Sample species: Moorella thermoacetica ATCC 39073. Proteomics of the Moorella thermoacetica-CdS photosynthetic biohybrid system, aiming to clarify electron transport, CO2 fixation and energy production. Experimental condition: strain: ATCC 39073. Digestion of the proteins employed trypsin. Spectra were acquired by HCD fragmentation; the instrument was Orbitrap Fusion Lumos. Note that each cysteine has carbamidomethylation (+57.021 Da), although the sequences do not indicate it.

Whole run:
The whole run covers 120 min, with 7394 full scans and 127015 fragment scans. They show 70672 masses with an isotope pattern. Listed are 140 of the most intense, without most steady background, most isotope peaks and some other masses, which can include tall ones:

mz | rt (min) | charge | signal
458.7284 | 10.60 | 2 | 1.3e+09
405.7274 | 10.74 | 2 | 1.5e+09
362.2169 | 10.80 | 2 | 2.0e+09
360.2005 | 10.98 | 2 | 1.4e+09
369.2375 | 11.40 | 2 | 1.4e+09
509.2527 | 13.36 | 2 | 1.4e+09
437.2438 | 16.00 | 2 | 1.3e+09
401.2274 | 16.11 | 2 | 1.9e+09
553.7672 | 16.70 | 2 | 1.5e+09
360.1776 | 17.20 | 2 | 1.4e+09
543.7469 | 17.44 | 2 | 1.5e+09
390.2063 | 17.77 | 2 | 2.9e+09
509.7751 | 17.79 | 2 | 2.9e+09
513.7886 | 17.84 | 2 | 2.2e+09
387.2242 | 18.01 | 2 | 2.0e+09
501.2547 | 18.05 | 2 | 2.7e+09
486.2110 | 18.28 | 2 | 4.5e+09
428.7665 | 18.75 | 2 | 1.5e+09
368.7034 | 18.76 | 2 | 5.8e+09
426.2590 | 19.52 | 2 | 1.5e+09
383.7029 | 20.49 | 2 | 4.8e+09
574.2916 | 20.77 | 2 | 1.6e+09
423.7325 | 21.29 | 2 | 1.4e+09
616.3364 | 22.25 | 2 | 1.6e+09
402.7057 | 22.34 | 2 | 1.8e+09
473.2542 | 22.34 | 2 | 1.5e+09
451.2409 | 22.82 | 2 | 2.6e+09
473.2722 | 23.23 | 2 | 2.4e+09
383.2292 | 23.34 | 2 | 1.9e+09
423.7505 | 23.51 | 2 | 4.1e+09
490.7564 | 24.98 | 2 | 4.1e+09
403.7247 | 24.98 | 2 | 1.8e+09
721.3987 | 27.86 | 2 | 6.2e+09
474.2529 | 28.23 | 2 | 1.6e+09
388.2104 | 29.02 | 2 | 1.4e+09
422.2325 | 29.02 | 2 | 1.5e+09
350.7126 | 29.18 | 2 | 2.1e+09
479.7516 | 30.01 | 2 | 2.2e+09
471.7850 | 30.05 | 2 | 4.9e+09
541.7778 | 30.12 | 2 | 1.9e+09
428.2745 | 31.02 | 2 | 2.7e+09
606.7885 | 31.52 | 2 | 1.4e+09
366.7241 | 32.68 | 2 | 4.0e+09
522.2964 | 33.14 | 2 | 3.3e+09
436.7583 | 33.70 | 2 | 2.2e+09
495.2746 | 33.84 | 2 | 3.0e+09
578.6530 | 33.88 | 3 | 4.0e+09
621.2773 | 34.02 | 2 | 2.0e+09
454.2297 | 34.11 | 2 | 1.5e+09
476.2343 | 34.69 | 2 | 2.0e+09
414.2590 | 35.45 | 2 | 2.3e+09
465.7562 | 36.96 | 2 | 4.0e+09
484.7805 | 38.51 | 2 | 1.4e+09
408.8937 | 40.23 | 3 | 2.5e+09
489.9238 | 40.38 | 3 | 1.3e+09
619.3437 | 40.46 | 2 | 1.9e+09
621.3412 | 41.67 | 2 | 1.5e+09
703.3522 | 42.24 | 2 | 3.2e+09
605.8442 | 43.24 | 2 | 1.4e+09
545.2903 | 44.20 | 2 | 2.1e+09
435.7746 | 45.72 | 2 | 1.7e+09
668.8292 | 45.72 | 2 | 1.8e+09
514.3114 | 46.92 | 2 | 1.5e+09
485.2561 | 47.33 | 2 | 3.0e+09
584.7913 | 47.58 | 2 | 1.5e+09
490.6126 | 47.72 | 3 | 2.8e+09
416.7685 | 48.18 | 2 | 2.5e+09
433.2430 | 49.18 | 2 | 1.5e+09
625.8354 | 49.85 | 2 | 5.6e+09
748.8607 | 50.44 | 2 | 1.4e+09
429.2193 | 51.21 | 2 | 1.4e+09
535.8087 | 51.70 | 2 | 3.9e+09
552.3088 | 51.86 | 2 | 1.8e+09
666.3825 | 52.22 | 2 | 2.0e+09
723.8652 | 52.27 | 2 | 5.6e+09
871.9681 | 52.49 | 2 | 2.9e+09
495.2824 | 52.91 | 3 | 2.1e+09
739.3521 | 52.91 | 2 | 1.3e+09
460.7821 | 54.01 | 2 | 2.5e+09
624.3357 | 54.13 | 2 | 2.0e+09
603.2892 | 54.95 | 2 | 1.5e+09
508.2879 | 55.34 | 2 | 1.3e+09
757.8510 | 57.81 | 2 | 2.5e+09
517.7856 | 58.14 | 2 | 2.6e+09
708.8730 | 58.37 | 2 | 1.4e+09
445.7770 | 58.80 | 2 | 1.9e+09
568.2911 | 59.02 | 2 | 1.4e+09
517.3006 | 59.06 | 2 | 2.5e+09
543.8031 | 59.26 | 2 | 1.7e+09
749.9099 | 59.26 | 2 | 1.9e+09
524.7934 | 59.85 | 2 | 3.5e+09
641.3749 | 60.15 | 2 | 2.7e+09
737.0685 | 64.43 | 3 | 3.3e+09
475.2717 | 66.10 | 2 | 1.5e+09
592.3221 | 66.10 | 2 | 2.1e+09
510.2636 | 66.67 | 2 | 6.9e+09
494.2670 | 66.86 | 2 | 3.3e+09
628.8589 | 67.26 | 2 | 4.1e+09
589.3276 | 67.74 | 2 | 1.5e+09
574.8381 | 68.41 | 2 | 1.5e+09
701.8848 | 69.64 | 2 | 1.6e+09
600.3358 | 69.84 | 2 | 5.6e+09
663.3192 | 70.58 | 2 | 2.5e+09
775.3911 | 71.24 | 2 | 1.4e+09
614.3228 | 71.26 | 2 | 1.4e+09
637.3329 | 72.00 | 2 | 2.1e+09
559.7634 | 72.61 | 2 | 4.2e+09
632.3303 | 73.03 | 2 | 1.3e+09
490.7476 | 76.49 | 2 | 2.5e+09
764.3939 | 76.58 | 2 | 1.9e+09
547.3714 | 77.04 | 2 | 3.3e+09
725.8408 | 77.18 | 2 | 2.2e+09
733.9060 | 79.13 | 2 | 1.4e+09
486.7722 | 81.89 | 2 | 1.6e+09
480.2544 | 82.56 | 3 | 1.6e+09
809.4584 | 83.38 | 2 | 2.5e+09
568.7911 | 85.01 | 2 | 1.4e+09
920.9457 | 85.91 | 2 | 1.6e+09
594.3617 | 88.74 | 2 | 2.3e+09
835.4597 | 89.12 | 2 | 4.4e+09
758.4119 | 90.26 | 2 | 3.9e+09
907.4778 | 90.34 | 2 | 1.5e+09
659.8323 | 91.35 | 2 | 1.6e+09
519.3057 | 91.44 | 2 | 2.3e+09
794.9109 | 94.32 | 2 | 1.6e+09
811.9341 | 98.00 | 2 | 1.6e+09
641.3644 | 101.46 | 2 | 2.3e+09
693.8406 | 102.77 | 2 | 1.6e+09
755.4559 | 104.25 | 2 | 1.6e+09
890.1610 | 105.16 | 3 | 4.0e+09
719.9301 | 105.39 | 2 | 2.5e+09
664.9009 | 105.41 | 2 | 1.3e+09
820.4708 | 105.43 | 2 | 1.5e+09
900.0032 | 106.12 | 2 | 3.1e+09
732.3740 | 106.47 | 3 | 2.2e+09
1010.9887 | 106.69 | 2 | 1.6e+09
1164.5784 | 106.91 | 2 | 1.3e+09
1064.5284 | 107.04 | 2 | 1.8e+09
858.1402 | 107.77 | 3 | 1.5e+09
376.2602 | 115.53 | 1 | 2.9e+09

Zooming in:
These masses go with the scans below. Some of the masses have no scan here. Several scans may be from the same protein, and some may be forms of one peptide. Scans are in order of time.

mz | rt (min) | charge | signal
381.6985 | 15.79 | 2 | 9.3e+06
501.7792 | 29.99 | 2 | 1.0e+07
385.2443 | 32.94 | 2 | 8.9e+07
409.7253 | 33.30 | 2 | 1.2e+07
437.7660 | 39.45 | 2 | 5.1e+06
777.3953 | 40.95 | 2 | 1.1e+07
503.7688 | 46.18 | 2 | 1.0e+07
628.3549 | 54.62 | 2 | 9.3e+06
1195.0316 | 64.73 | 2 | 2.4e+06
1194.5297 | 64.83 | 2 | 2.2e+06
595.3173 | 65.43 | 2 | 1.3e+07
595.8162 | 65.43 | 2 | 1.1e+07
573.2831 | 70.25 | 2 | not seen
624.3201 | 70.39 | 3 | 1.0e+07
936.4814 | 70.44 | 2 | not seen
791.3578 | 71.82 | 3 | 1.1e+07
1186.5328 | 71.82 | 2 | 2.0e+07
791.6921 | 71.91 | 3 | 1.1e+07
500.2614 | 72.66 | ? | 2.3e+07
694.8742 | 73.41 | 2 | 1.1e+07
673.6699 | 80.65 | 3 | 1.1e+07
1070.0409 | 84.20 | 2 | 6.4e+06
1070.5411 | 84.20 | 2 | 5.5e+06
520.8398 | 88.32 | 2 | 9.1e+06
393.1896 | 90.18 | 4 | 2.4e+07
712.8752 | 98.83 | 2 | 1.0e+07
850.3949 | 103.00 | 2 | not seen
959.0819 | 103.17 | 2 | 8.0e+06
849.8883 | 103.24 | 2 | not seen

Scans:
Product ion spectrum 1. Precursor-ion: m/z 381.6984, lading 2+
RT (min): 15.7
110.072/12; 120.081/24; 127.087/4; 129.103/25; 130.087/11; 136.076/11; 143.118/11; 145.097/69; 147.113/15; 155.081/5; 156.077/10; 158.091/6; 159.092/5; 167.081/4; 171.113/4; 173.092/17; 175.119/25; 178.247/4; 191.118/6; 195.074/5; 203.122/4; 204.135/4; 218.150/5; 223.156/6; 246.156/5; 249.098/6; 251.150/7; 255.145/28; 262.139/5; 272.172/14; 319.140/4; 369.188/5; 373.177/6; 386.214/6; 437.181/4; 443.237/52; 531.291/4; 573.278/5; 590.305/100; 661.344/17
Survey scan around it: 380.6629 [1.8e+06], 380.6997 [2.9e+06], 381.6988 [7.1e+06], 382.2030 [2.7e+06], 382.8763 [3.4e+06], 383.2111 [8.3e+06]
Matched peaks: y_1 +R = 175.119, y_2 +P = 272.172, y_3 +N = 386.214, y_4 +G = 443.237, y_5 +F = 590.305, y_6 +A = 661.344, b_2 +TA = 173.092, y_1-NH3 = 158.091, y_2-NH3 = 255.145, y_3-NH3 = 369.188, y_5-NH3 = 573.278, b_2-H2O = 155.081, a_2 = 145.097, internal FGN = 319.140, imm F = 120.081
Putative peptide: TAFGNPR (confidence 99%)

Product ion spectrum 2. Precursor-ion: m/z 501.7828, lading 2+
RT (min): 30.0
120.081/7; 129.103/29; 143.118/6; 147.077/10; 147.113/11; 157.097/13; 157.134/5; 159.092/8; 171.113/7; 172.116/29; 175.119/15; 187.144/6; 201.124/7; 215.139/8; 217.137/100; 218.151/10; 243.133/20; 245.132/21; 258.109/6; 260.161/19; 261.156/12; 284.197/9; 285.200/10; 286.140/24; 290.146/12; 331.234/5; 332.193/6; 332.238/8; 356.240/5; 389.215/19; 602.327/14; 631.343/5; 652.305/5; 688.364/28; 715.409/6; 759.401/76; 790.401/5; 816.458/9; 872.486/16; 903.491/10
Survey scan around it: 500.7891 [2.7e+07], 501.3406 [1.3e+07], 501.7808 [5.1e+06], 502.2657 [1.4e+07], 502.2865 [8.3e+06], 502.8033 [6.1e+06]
Matched peaks: y_1 +R = 175.119, y_5 = 602.327, y_6 +I = 715.409, y_7 +T = 816.458, y_8 +S = 903.491, a_3 = 260.161
Putative peptide: VSTINEALR (confidence 90%)
Looks chimeric with: MLAGELGANK [z=2] - y_1 = 147.113, b_2 = 245.132, y_2 = 261.156, y_3 = 332.193, y_4 = 389.215, y_6 = 631.343, y_7 = 688.364, y_8 = 759.401, y_9 = 872.486

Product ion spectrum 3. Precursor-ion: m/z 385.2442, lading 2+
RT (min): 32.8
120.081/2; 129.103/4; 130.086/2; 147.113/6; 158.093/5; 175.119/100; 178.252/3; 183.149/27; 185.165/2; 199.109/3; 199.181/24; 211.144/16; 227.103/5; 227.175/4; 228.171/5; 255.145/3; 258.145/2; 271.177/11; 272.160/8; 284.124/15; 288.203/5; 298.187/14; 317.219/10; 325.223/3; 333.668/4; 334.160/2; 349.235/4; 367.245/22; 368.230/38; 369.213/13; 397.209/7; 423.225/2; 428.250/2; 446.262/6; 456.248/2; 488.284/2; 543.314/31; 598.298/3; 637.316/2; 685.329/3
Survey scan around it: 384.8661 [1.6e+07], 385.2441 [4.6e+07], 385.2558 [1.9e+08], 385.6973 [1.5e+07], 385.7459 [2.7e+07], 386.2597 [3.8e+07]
Matched peaks: y_1 +K = 147.113, y_3 +GI = 317.219, y_4 +E = 446.262, y_5 +P = 543.314, y_5++ = 272.160, b_2 +LL = 227.175, y_1-H2O = 129.103, y_1-NH3 = 130.086, y_4-H2O = 428.250, a_2 = 199.181, internal PEG = 284.124, internal LPEG = 397.209
Putative peptide: LLPEGIK (confidence 50%); IIPEGIK (confidence 50%)
The sequence fits with Ile and with Leu.

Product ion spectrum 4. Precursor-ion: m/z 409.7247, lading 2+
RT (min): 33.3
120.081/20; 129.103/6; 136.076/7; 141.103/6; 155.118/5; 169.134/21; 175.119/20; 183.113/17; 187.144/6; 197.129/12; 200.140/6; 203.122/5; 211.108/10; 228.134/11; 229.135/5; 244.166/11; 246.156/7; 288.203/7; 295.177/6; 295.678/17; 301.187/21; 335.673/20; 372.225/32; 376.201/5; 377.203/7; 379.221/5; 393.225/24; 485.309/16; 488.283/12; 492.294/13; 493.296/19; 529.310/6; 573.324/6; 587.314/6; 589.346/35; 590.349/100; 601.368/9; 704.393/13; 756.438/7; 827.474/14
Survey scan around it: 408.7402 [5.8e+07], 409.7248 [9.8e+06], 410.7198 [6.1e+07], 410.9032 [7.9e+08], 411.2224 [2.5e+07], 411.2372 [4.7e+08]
Matched peaks: y_2 +PK = 244.166, y_3 +G = 301.187, y_4 +A = 372.225, y_5 +L = 485.309, y_1-H2O = 129.103, imm F = 120.081
Putative peptide: EGFLAGPK (confidence 99%)

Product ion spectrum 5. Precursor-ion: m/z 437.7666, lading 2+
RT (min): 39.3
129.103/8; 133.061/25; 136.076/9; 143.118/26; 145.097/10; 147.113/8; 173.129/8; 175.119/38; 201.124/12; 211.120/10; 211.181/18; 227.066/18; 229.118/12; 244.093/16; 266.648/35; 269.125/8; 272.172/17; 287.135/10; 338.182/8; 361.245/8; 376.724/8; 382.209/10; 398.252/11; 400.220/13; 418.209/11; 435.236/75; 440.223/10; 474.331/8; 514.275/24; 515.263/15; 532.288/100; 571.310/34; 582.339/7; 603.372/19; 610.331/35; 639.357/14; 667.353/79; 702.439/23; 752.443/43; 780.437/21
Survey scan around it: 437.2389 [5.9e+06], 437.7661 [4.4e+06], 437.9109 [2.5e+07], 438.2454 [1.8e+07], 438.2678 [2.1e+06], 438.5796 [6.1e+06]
Matched peaks: y_1 +K = 147.113, y_3 +TL = 361.245, y_4 +L = 474.331, y_5 +E = 603.372, y_6 +V = 702.439, y_1-H2O = 129.103, a_2 = 145.097
Putative peptide: ATVELTLK (confidence 90%)
Looks chimeric with: GLARPDGLPPYR [z=3] - y_1 = 175.119, y_2 = 338.182, b_4 = 398.252, y_3 = 435.236, y_4 = 532.288, b_6 = 610.331, b_7 = 667.353, b_8 = 780.437

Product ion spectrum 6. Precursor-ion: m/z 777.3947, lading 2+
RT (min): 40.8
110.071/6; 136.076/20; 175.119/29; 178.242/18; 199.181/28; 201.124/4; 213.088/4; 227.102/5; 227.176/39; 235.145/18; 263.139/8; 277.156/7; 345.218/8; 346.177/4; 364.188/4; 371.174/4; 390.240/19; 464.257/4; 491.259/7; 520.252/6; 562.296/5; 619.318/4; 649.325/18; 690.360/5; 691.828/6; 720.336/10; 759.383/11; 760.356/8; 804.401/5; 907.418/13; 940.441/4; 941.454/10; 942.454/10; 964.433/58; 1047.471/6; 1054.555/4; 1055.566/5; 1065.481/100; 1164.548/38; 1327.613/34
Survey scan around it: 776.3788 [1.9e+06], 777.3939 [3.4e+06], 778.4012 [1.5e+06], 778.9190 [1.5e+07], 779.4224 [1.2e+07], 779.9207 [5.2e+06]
Matched peaks: y_1 +R = 175.119, y_4 +SQT = 491.259, y_5 +A = 562.296, y_6 +S = 649.325, y_8 +EE = 907.418, y_9 +G = 964.433, y_10 +T = 1065.481, y_11 +V = 1164.548, y_12 +Y = 1327.613, b_2 +IL = 227.176, b_3 +Y = 390.240, y_7-H2O = 760.356, y_10-H2O = 1047.471, a_2 = 199.181, internal VT = 201.124, internal YV-CO = 235.145, internal YV = 263.139, internal LY = 277.156, internal YVT-H2O = 346.177, internal YVT = 364.188, imm Y = 136.076
Putative peptide: ILYVTGEESASQTR (confidence 99%)

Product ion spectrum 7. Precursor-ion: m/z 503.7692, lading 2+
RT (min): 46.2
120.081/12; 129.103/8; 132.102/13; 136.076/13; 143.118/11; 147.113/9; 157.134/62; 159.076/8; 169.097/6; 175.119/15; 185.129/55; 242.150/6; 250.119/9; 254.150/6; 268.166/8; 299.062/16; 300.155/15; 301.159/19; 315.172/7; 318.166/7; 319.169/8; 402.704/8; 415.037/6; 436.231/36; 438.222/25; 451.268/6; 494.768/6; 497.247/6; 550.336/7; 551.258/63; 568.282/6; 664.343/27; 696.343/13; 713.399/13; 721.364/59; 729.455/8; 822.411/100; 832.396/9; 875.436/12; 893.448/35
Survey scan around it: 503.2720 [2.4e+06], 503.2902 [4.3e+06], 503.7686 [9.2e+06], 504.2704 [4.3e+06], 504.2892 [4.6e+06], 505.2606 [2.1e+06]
Matched peaks: y_1 +R = 175.119, y_3 +FN = 436.231, y_4 +D = 551.258, y_5 +I = 664.343, y_6 +G = 721.364, y_7 +T = 822.411, y_8 +A = 893.448, b_2 +LA = 185.129, y_7-H2O++ = 402.704, y_8-H2O = 875.436, y_8-H2O++ = 438.222, b_3-H2O = 268.166, a_2 = 157.134, prec-H2O++ = 494.768, internal TG = 159.076, imm F = 120.081
Putative peptide: LATGIDFNR (confidence 99%)

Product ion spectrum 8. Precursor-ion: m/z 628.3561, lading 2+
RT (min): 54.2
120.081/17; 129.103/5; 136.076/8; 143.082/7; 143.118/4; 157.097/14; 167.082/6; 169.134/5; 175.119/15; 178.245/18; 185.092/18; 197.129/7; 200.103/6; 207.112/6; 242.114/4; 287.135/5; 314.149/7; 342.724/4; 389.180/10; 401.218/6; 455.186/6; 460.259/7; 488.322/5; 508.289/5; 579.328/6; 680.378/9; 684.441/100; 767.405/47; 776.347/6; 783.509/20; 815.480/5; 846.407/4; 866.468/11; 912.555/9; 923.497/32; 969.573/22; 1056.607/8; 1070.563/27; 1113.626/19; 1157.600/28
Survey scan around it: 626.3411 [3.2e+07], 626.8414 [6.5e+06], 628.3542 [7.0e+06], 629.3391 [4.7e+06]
Matched peaks: y_1 +R = 175.119, y_4 +LLS = 488.322, y_6 +PV = 684.441, y_6++ = 342.724, y_7 +V = 783.509, y_8 +E = 912.555, y_9 +G = 969.573, y_10 +S = 1056.607, y_11 +G = 1113.626, b_2 +AA = 143.082, b_3 +G = 200.103, b_4 +S = 287.135, b_6-H2O = 455.186, internal VP-CO = 169.134, internal VP = 197.129
Putative peptide: AAGSGEVPVLLSR (confidence 99%)

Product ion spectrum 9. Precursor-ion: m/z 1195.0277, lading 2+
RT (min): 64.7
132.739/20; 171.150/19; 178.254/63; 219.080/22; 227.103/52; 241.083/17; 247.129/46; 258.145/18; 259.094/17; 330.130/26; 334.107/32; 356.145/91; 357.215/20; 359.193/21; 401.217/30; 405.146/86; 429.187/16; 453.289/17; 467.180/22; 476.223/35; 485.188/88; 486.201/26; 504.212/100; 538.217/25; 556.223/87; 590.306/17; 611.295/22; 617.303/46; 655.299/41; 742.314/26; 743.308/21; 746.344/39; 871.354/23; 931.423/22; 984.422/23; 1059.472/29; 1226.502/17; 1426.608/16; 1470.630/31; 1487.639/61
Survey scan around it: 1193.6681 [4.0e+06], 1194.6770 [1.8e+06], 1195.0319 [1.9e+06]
Matched peaks: y_2 +VE = 247.129, b_2 +M(ox)A = 219.080, b_3 +D = 334.107, b_4 +A = 405.146, b_5 +V = 504.212, b_6 +I = 617.303, b_7 +E = 746.344, b_9 +GQ = 931.423, b_10 +Q = 1059.472, b_14 = 1487.639, b_5-H2O = 486.201, b_14-NH3 = 1470.630, internal EEA = 330.130, internal PEE = 356.145, internal PEEE = 485.188, internal PEEEA = 556.223
Putative peptide: M(ox)ADAVIEGQQGQDQPEEEAVVE via the M+1 peak (confidence 85%)

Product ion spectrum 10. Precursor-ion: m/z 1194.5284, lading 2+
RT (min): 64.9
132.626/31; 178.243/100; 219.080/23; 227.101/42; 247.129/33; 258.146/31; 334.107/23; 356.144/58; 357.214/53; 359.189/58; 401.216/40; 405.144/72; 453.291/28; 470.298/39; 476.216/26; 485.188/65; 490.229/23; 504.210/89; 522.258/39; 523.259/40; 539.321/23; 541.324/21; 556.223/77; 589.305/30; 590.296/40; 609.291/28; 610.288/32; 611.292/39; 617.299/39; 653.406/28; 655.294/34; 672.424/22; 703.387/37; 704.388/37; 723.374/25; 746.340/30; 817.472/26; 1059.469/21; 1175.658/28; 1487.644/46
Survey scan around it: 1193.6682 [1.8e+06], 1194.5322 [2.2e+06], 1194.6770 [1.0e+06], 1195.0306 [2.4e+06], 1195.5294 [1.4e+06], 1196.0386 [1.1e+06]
Matched peaks: y_2 +VE = 247.129, b_2 +M(ox)A = 219.080, b_3 +D = 334.107, b_4 +A = 405.144, b_5 +V = 504.210, b_6 +I = 617.299, b_7 +E = 746.340, b_10 +GQQ = 1059.469, b_14 = 1487.644, a_5 = 476.216, a_6 = 589.305, internal PEE = 356.144, internal PEEE = 485.188, internal PEEEA = 556.223, internal PEEEAV = 655.294
Putative peptide: M(ox)ADAVIEGQQGQDQPEEEAVVE (confidence 90%)

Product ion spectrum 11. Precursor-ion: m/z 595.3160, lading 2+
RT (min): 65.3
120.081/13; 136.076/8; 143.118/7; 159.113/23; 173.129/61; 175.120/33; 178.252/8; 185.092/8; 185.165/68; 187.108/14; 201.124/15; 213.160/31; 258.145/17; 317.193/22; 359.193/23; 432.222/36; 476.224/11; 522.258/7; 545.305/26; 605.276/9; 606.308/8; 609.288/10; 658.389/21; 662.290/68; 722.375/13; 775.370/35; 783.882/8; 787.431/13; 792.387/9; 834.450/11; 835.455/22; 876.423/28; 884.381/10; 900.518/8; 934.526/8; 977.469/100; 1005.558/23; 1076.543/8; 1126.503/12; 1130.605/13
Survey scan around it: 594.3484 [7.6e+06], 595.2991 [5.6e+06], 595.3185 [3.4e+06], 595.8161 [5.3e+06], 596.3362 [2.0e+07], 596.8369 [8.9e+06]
Matched peaks: y_1 +R = 175.120, y_3 +WD = 476.224, y_4 +E = 605.276, y_5 +G = 662.290, y_6 +L = 775.370, y_7 +T = 876.423, y_8 +T = 977.469, y_9 +V = 1076.543, b_2 +LV = 213.160, a_2 = 185.165
Putative peptide: LVTTLGEWDR (confidence 99%)
Looks chimeric with: SLDNSHTELELIDAAR [z=3] - b_2 = 201.124, y_3 = 317.193, y_4 = 432.222, y_5 = 545.305, y_6 = 658.389, y_7 = 787.431, b_8 = 884.381, y_8 = 900.518, b_10 = 1126.503, y_10 = 1130.605

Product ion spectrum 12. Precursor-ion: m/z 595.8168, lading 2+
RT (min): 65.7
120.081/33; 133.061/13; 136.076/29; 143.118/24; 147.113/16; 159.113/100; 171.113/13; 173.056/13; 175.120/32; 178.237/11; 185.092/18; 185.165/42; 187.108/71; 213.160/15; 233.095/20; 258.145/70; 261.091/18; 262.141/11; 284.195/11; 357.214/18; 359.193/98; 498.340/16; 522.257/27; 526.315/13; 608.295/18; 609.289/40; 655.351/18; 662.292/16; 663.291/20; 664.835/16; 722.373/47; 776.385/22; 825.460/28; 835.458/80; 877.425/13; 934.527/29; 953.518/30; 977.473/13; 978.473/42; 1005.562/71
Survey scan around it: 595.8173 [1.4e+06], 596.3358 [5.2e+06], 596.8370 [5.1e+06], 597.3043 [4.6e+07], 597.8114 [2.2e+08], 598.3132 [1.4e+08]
Matched peaks: y_1 +R = 175.120, y_5 = 662.292, y_8 +TTL = 977.473, b_2 +LV = 213.160, a_2 = 185.165, y_5 M+1 = 663.291, y_8 M+1 = 978.473
Putative peptide: LVTTLGEWDR via the M+1 peak (confidence 40%)

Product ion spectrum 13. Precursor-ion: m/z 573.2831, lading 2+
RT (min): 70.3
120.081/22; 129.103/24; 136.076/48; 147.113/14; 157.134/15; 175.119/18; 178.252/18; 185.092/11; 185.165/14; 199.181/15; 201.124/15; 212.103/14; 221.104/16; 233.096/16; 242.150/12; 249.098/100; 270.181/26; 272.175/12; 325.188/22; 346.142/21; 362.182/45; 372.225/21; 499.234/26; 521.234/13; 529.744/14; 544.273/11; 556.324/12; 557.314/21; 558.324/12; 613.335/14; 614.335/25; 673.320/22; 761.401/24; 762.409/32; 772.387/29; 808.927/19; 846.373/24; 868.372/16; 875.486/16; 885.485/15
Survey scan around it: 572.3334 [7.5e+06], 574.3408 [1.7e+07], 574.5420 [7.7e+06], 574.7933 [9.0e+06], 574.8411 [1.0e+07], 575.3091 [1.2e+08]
Matched peaks: y_1 +K = 147.113, y_4 +FSY = 544.273, y_5 +E = 673.320, y_6 +V = 772.387, y_7 +I = 885.485, y_1-H2O = 129.103, a_2 = 233.096, imm F = 120.081, imm Y = 136.076
Putative peptide: EMIVEFSYK (confidence 99%)

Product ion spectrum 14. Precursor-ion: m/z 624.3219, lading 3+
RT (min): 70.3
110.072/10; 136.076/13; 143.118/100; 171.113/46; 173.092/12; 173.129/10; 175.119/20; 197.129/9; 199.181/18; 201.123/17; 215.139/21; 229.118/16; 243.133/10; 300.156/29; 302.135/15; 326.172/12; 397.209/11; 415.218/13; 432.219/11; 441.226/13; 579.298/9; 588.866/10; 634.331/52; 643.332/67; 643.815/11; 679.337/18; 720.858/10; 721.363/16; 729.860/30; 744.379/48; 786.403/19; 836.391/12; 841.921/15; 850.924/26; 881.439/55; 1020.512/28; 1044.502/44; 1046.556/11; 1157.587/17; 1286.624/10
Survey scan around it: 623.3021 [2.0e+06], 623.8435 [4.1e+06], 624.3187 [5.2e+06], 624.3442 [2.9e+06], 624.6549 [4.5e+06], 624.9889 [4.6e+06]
Matched peaks: y_1 +R = 175.119, y_5 = 643.332, y_6 +T = 744.379, y_7 +H = 881.439, y_7++ = 441.226, y_8 +Y = 1044.502, y_9 +L = 1157.587, y_9++ = 579.298, y_10 +E = 1286.624, y_10++ = 643.815, y_11++ +A = 679.337, y_12++ +T = 729.860, y_13++ +L = 786.403, y_14++ +E = 850.924, b_2 +AV = 171.113, b_3 +E = 300.156, y_7-H2O++ = 432.219, y_12-H2O++ = 720.858, y_14-H2O++ = 841.921, a_2 = 143.118, internal TA = 173.092, internal LT-H2O = 197.129, internal VE-CO = 201.123, internal LT = 215.139, internal VE = 229.118, internal EL = 243.133, internal TAE = 302.135, internal ELTA = 415.218, imm H = 110.072, imm Y = 136.076, y_12-H2O++ M+1 = 721.363
Putative peptide: AVELTAELYHTPQGWR (confidence 99%)

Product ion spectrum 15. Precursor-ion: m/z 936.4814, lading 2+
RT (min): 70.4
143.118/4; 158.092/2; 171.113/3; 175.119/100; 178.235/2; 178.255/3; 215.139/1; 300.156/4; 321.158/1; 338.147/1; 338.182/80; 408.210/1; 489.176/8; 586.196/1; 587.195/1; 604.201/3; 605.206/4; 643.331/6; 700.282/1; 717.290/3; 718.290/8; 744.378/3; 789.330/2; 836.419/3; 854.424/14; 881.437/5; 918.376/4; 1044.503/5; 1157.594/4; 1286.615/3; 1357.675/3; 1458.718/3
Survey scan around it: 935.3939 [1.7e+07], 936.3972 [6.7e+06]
Matched peaks: y_1 +R = 175.119, y_5 = 643.331, y_6 +T = 744.378, y_7 +H = 881.437, y_8 +Y = 1044.503, y_9 +L = 1157.594, y_10 +E = 1286.615, y_11 +A = 1357.675, y_12 +T = 1458.718, b_2 +AV = 171.113, b_3 +E = 300.156, y_1-NH3 = 158.092, a_2 = 143.118, internal LT = 215.139
Putative peptide: AVELTAELYHTPQGWR via the M+1 peak (confidence 99%)

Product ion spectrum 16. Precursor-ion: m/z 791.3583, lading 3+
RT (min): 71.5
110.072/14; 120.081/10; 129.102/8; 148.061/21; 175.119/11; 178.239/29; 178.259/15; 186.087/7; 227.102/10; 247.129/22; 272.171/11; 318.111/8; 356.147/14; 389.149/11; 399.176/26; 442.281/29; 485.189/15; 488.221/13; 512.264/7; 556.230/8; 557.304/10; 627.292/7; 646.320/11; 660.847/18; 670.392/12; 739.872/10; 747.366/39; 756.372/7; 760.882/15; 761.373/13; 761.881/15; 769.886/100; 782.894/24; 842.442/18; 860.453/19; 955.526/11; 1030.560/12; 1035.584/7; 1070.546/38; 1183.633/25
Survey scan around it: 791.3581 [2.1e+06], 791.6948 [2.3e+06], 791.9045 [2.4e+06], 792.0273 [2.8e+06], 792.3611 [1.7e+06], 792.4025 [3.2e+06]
Compared with scan 10, the neutral mass is about 15.99 Da lighter. The peaks in common include scan 10's y_2. Shifted by that mass: scan 10's b_3 to 318.111, b_4 to 389.149, b_5 to 488.221.
Matched peaks: y_1 +E = 148.061, y_2 +V = 247.129, b_3 +MAD = 318.111, b_4 +A = 389.149, b_5 +V = 488.221
Putative peptide: MADAVIEGQQGQDQPEEEAVVE (confidence 60%)

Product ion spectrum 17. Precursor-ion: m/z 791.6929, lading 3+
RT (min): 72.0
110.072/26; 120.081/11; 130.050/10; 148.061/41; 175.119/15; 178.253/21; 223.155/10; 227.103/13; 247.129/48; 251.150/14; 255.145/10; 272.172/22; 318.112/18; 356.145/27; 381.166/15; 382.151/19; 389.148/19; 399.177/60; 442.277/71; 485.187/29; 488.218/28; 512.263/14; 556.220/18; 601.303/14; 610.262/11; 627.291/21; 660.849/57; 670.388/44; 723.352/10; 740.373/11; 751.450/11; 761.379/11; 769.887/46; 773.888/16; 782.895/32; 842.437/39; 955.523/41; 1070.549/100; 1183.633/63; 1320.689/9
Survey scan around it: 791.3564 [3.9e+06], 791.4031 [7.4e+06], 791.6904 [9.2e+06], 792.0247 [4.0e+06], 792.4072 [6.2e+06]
Matched peaks: y_1 +E = 148.061, y_2 +V = 247.129, b_3 +MAD = 318.112, b_4 +A = 389.148, b_5 +V = 488.218, b_6 +I = 601.303, y_1-H2O = 130.050
Putative peptide: MADAVIEGQQGQDQPEEEAVVE via the M+1 peak (confidence 90%)

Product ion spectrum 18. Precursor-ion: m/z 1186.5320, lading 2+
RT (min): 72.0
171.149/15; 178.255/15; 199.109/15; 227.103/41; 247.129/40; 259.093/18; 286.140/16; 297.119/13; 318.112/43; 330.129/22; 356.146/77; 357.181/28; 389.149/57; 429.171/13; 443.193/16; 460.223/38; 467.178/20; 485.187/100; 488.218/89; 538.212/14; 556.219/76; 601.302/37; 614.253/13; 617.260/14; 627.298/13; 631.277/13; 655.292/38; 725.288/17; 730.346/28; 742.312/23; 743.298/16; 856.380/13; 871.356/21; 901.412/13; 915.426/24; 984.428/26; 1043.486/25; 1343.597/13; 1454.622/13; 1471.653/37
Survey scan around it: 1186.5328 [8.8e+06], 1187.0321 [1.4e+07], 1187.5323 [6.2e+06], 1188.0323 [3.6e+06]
Against scan 10, this peptide measures about 15.99 Da lighter. Shared peaks include that scan's y_2. Shifted by that mass: scan 10's b_3 to 318.112, b_4 to 389.149, b_5 to 488.218, b_6 to 601.302, b_7 to 730.346.
Matched peaks: y_2 +VE = 247.129, y_8 = 901.412, b_3 +MAD = 318.112, b_4 +A = 389.149, b_5 +V = 488.218, b_6 +I = 601.302, b_7 +E = 730.346, b_9 +GQ = 915.426, b_10 +Q = 1043.486, b_13 +GQD = 1343.597, b_14 +Q = 1471.653, b_14-NH3 = 1454.622, a_5 = 460.223, internal DAV = 286.140, internal EEA = 330.129, internal PEE = 356.146, internal QGQD = 429.171, internal EGQQ = 443.193, internal PEEE = 485.187, internal PEEEAV = 655.292
Putative peptide: MADAVIEGQQGQDQPEEEAVVE (confidence 90%)

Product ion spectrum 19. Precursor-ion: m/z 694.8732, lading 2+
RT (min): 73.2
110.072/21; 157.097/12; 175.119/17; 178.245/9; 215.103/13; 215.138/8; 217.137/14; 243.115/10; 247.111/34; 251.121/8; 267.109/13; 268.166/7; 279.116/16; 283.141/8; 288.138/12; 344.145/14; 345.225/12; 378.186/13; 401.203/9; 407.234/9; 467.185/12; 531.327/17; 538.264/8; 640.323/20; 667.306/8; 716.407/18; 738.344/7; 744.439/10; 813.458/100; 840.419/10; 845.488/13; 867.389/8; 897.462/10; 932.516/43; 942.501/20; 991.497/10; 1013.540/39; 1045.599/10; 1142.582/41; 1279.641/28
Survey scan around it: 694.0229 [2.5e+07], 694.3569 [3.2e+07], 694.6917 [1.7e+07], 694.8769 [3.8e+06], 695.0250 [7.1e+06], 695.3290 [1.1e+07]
Matched peaks: y_1 +R = 175.119, y_3 +LG = 345.225, y_7 = 744.439, y_8 +T = 845.488, y_9 +S = 932.516, y_10 +I = 1045.599, b_2 +VD = 215.103, b_3 +E = 344.145
Putative peptide: VDEISTSLQALGR (confidence 99%)
Looks chimeric with: VGMLTDALHEAEPGQSVGIR [z=3] - b_2 = 157.097, b_3 = 288.138, y_5 = 531.327, y_7 = 716.407, y_8 = 813.458, y_9 = 942.501, y_10 = 1013.540, y_11 = 1142.582, y_12 = 1279.641

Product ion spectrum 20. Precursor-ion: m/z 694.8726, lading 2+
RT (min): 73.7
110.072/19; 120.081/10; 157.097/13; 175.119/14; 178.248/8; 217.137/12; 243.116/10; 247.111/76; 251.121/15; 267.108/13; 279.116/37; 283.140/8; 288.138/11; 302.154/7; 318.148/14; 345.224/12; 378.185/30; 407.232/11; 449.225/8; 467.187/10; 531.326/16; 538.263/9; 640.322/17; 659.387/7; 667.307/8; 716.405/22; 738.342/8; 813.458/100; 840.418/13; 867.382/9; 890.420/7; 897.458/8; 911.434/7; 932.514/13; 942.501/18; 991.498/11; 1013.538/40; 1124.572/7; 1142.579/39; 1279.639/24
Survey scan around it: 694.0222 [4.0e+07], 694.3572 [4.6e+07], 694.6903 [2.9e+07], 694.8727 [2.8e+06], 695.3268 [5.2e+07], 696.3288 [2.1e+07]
The same precursor as scan 19 and at about the same time. Recurring here: scan 19's y_1, y_3 and y_9.
Matched peaks: y_1 +R = 175.119, y_3 +LG = 345.224, y_9 = 932.514
Putative peptide: VDEISTSLQALGR (confidence 90%)
Looks chimeric with: VGMLTDALHEAEPGQSVGIR [z=3] - b_2 = 157.097, b_3 = 288.138, y_5 = 531.326, y_6 = 659.387, y_7 = 716.405, y_8 = 813.458, y_9 = 942.501, y_10 = 1013.538, y_11 = 1142.579, y_12 = 1279.639

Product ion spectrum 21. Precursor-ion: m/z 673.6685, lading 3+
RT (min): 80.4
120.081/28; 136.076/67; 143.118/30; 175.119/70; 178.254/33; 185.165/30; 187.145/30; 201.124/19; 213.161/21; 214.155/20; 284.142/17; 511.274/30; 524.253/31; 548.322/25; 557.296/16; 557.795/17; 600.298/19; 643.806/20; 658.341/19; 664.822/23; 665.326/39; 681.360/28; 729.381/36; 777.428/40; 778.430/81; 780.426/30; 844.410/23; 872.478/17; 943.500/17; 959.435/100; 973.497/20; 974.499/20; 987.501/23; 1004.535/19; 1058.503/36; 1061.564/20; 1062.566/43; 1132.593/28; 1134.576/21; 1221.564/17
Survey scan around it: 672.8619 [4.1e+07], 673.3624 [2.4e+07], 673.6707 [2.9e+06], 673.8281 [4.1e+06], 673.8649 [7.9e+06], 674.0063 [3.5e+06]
Matched peaks: -
Putative peptide: none found

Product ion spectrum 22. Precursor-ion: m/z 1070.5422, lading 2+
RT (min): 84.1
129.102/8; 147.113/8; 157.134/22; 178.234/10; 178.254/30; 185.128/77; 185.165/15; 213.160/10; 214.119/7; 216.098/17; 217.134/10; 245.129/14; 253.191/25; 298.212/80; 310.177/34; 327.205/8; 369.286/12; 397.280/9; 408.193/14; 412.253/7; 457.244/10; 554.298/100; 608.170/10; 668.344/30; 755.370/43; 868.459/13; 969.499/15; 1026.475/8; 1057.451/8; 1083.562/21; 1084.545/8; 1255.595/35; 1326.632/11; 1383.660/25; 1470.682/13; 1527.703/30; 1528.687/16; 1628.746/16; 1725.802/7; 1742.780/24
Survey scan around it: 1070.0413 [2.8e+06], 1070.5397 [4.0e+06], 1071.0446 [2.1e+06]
Matched peaks: y_1 +K = 147.113, y_2 +Y = 310.177, y_3 +F = 457.244, y_4 +P = 554.298, y_5 +N = 668.344, y_6 +S = 755.370, y_7 +L = 868.459, y_8 +T = 969.499, y_9 +N = 1083.562, y_11 +GD = 1255.595, y_12 +A = 1326.632, y_13 +G = 1383.660, y_14 +S = 1470.682, y_15 +G = 1527.703, y_16 +T = 1628.746, y_17 +N = 1742.780, b_2 +LA = 185.128, b_3 +L = 298.212, b_4 +V = 397.280, y_1-H2O = 129.102, a_2 = 157.134, a_4 = 369.286, internal LV-CO = 185.165, internal LV = 213.160, internal VN = 214.119, internal NT = 216.098, internal PF-CO = 217.134, internal PF = 245.129, internal LVN = 327.205, internal PFY = 408.193
Putative peptide: LALVNTGSGAGDNTLSNPFYK via the M+1 peak (confidence 99%)

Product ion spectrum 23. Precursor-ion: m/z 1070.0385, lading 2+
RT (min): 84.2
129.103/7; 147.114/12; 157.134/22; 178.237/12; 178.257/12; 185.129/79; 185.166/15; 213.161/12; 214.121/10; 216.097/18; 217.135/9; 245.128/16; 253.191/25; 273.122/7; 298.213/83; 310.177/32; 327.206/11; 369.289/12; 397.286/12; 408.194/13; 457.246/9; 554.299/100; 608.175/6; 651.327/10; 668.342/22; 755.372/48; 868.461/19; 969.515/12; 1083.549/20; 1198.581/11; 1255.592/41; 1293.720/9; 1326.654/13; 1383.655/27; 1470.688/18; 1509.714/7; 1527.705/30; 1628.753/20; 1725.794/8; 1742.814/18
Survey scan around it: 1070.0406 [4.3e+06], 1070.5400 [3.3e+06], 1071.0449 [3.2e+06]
Matched peaks: y_1 +K = 147.114, y_2 +Y = 310.177, y_3 +F = 457.246, y_4 +P = 554.299, y_5 +N = 668.342, y_6 +S = 755.372, y_7 +L = 868.461, y_8 +T = 969.515, y_9 +N = 1083.549, y_10 +D = 1198.581, y_11 +G = 1255.592, y_12 +A = 1326.654, y_13 +G = 1383.655, y_14 +S = 1470.688, y_15 +G = 1527.705, y_16 +T = 1628.753, y_17 +N = 1742.814, b_2 +LA = 185.129, b_3 +L = 298.213, b_4 +V = 397.286, y_1-H2O = 129.103, y_15-H2O = 1509.714, y_17-NH3 = 1725.794, a_2 = 157.134, a_4 = 369.289, internal LV-CO = 185.166, internal LV = 213.161, internal VN = 214.121, internal NT = 216.097, internal PF-CO = 217.135, internal PF = 245.128, internal NTG = 273.122, internal LVN = 327.206, internal PFY = 408.194
Putative peptide: LALVNTGSGAGDNTLSNPFYK (confidence 99%)

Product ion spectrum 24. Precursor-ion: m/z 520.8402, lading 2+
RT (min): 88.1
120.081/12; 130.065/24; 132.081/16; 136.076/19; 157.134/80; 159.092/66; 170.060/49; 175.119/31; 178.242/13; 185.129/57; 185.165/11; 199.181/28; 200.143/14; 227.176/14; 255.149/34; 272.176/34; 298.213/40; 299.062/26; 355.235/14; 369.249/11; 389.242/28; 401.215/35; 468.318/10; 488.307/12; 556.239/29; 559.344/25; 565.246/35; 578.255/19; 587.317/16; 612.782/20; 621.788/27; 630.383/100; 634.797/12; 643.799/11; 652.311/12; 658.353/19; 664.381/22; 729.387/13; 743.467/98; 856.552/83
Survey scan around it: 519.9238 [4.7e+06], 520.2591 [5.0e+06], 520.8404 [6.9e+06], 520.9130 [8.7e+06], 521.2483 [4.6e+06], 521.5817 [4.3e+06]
Matched peaks: y_3 +LEK = 389.242, y_4 +V = 488.307, y_5 +A = 559.344, y_6 +A = 630.383, y_7 +L = 743.467, y_8 +L = 856.552, b_2 +AL = 185.129, b_3 +L = 298.213, a_2 = 157.134, internal LL-CO = 199.181, internal LL = 227.176, internal LAAV = 355.235, internal LLAA = 369.249
Putative peptide: ALLLAAVLEK (confidence 99%)

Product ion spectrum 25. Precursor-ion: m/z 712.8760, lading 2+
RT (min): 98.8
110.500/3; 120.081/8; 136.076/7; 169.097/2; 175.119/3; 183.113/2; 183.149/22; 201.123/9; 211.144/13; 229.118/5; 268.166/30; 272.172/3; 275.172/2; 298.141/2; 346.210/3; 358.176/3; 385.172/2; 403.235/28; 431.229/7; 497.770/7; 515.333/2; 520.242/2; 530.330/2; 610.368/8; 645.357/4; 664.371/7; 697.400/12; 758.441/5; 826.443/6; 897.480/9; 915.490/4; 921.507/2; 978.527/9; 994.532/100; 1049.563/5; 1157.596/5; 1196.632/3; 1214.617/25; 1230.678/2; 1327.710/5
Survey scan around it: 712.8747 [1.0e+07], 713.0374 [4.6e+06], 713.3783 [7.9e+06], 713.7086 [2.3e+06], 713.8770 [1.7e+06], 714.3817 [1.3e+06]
Matched peaks: y_3 +AGK = 275.172, y_4 +A = 346.210, y_6 +AL = 530.330, y_7 +D = 645.357, y_8 +L = 758.441, y_9 +Y = 921.507, y_10 +G = 978.527, y_11 +A = 1049.563, y_12 +F = 1196.632, b_2 +EV = 229.118, b_3-H2O = 358.176, a_2 = 201.123, imm F = 120.081, imm Y = 136.076
Putative peptide: EVFAGYLDALAAGK (confidence 99%)

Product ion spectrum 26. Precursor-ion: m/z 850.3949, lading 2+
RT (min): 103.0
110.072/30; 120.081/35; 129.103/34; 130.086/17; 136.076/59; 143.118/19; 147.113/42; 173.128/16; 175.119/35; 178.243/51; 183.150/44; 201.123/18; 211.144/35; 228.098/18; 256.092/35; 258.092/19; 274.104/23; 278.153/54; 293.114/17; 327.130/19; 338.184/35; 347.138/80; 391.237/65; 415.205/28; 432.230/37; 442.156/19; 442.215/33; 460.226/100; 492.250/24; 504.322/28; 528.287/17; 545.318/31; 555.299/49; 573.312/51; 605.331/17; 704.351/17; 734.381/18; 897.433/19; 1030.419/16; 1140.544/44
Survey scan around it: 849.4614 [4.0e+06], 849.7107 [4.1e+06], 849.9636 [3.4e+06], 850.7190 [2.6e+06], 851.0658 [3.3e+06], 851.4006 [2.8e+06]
Matched peaks: y_1 +K = 147.113, y_2 +M = 278.153, y_4 +DV = 492.250, y_5 +L = 605.331, y_6 +E = 734.381, y_7 +Y = 897.433, y_9 +GW = 1140.544, b_3 +DGT = 274.104, y_1-H2O = 129.103, y_1-NH3 = 130.086, b_3-H2O = 256.092, b_4-H2O = 327.130, b_5-H2O = 442.156, imm Y = 136.076
Putative peptide: DGTADVGWYELDVMK via the M+1 peak (confidence 99%)

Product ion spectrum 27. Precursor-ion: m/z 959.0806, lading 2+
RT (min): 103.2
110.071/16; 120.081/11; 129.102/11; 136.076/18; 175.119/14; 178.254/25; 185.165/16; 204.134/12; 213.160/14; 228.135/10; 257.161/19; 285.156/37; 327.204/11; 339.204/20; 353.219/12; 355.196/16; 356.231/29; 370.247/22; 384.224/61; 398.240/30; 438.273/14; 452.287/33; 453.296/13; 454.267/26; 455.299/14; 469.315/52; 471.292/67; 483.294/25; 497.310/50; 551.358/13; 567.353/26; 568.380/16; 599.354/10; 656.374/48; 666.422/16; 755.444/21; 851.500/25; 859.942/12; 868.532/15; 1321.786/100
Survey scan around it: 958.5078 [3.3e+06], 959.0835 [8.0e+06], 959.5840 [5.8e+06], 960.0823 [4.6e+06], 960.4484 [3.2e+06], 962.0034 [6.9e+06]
Matched peaks: y_2 +GK = 204.134, y_5 +PGI = 471.292, y_7 +GA = 599.354, y_8 +G = 656.374, y_9 +V = 755.444, y_10 +L = 868.532, y_15 = 1321.786, b_2 +VL = 213.160, b_4 +GG = 327.204, b_5 +G = 384.224, b_6 +L = 497.310, y_1-H2O = 129.102, y_4-H2O = 356.231, y_5-NH3 = 454.267, y_10-NH3 = 851.500, a_2 = 185.165, a_6 = 469.315, internal LGG = 228.135, internal LGGG = 285.156, internal APGI = 339.204, internal PGSL = 355.196, internal PGSLVL = 567.353
Putative peptide: VLGGGLVPGSLVLVGGAPGIGK (confidence 99%)

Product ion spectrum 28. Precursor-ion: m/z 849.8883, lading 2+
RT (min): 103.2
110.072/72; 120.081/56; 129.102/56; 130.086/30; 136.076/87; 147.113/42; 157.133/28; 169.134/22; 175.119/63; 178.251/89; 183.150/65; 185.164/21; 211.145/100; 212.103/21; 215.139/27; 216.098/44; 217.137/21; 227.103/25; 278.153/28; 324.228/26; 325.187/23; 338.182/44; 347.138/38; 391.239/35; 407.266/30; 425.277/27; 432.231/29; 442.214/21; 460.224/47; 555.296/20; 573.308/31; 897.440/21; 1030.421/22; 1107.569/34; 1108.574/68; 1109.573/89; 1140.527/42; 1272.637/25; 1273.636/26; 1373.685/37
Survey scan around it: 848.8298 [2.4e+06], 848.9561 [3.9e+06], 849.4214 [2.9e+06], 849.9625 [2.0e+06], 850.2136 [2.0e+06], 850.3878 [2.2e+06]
Matched peaks: y_1 +K = 147.113, y_2 +M = 278.153, y_7 = 897.440, y_9 +GW = 1140.527, y_1-H2O = 129.102, y_1-NH3 = 130.086, imm Y = 136.076
Putative peptide: DGTADVGWYELDVMK (confidence 90%)

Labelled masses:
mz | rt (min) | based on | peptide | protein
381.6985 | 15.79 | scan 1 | TAFGNPR | radA
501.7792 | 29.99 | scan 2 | VSTINEALR | radA
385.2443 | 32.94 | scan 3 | LLPEGIK (I or L uncertain) | radA
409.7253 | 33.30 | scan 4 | EGFLAGPK | radA
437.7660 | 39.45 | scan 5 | ATVELTLK | Lumazine-binding domain protein (Q2RLL3)
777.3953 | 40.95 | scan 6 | ILYVTGEESASQTR | radA
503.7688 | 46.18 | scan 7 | LATGIDFNR | radA
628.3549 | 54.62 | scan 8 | AAGSGEVPVLLSR | radA
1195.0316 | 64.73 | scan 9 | M(ox)ADAVIEGQQGQDQPEEEAVVE via the M+1 peak | rpsB
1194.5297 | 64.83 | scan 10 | M(ox)ADAVIEGQQGQDQPEEEAVVE | rpsB
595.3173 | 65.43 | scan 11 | LVTTLGEWDR | radA
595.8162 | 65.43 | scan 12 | LVTTLGEWDR via the M+1 peak (only a guess) | radA, if the peptide is right
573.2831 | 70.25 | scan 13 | EMIVEFSYK | Lumazine-binding domain protein (Q2RLL3)
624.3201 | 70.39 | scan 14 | AVELTAELYHTPQGWR | Lumazine-binding domain protein (Q2RLL3)
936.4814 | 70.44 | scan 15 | AVELTAELYHTPQGWR via the M+1 peak | Lumazine-binding domain protein (Q2RLL3)
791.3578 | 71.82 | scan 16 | MADAVIEGQQGQDQPEEEAVVE (uncertain) | rpsB, if the peptide is right
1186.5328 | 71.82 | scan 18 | MADAVIEGQQGQDQPEEEAVVE | rpsB
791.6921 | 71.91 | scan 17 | MADAVIEGQQGQDQPEEEAVVE via the M+1 peak | rpsB
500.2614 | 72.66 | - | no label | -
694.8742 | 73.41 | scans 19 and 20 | VDEISTSLQALGR | Lumazine-binding domain protein (Q2RLL3)
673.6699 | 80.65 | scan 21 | no label | -
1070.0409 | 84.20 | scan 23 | LALVNTGSGAGDNTLSNPFYK | radA
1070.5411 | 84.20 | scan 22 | LALVNTGSGAGDNTLSNPFYK via the M+1 peak | radA
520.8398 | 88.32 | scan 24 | ALLLAAVLEK | radA
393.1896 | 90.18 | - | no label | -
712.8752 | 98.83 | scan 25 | EVFAGYLDALAAGK | Lumazine-binding domain protein (Q2RLL3)
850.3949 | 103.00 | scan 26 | DGTADVGWYELDVMK via the M+1 peak | Lumazine-binding domain protein (Q2RLL3)
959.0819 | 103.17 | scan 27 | VLGGGLVPGSLVLVGGAPGIGK | radA
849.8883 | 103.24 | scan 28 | DGTADVGWYELDVMK | Lumazine-binding domain protein (Q2RLL3)

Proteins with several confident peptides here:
- Scans 1, 2, 3, 4, 6, 7, 8, 11, 22, 23, 24 and 27: 11 peptides of DNA repair protein RadA (radA, Q2RFL7). These scans cover residues 57-63, 65-77, 86-117, 135-148, 234-241, 331-337, 339-357 and 458-487 of its 489 residues. Scan 12 may belong here too.
- Scans 5, 13, 14, 15, 19, 20, 25, 26 and 28: 6 peptides of Lumazine-binding domain protein (Moth_0342, Q2RLL3). These scans cover residues 74-86, 93-115, 150-163, 209-217 and 222-237 of its 242 residues.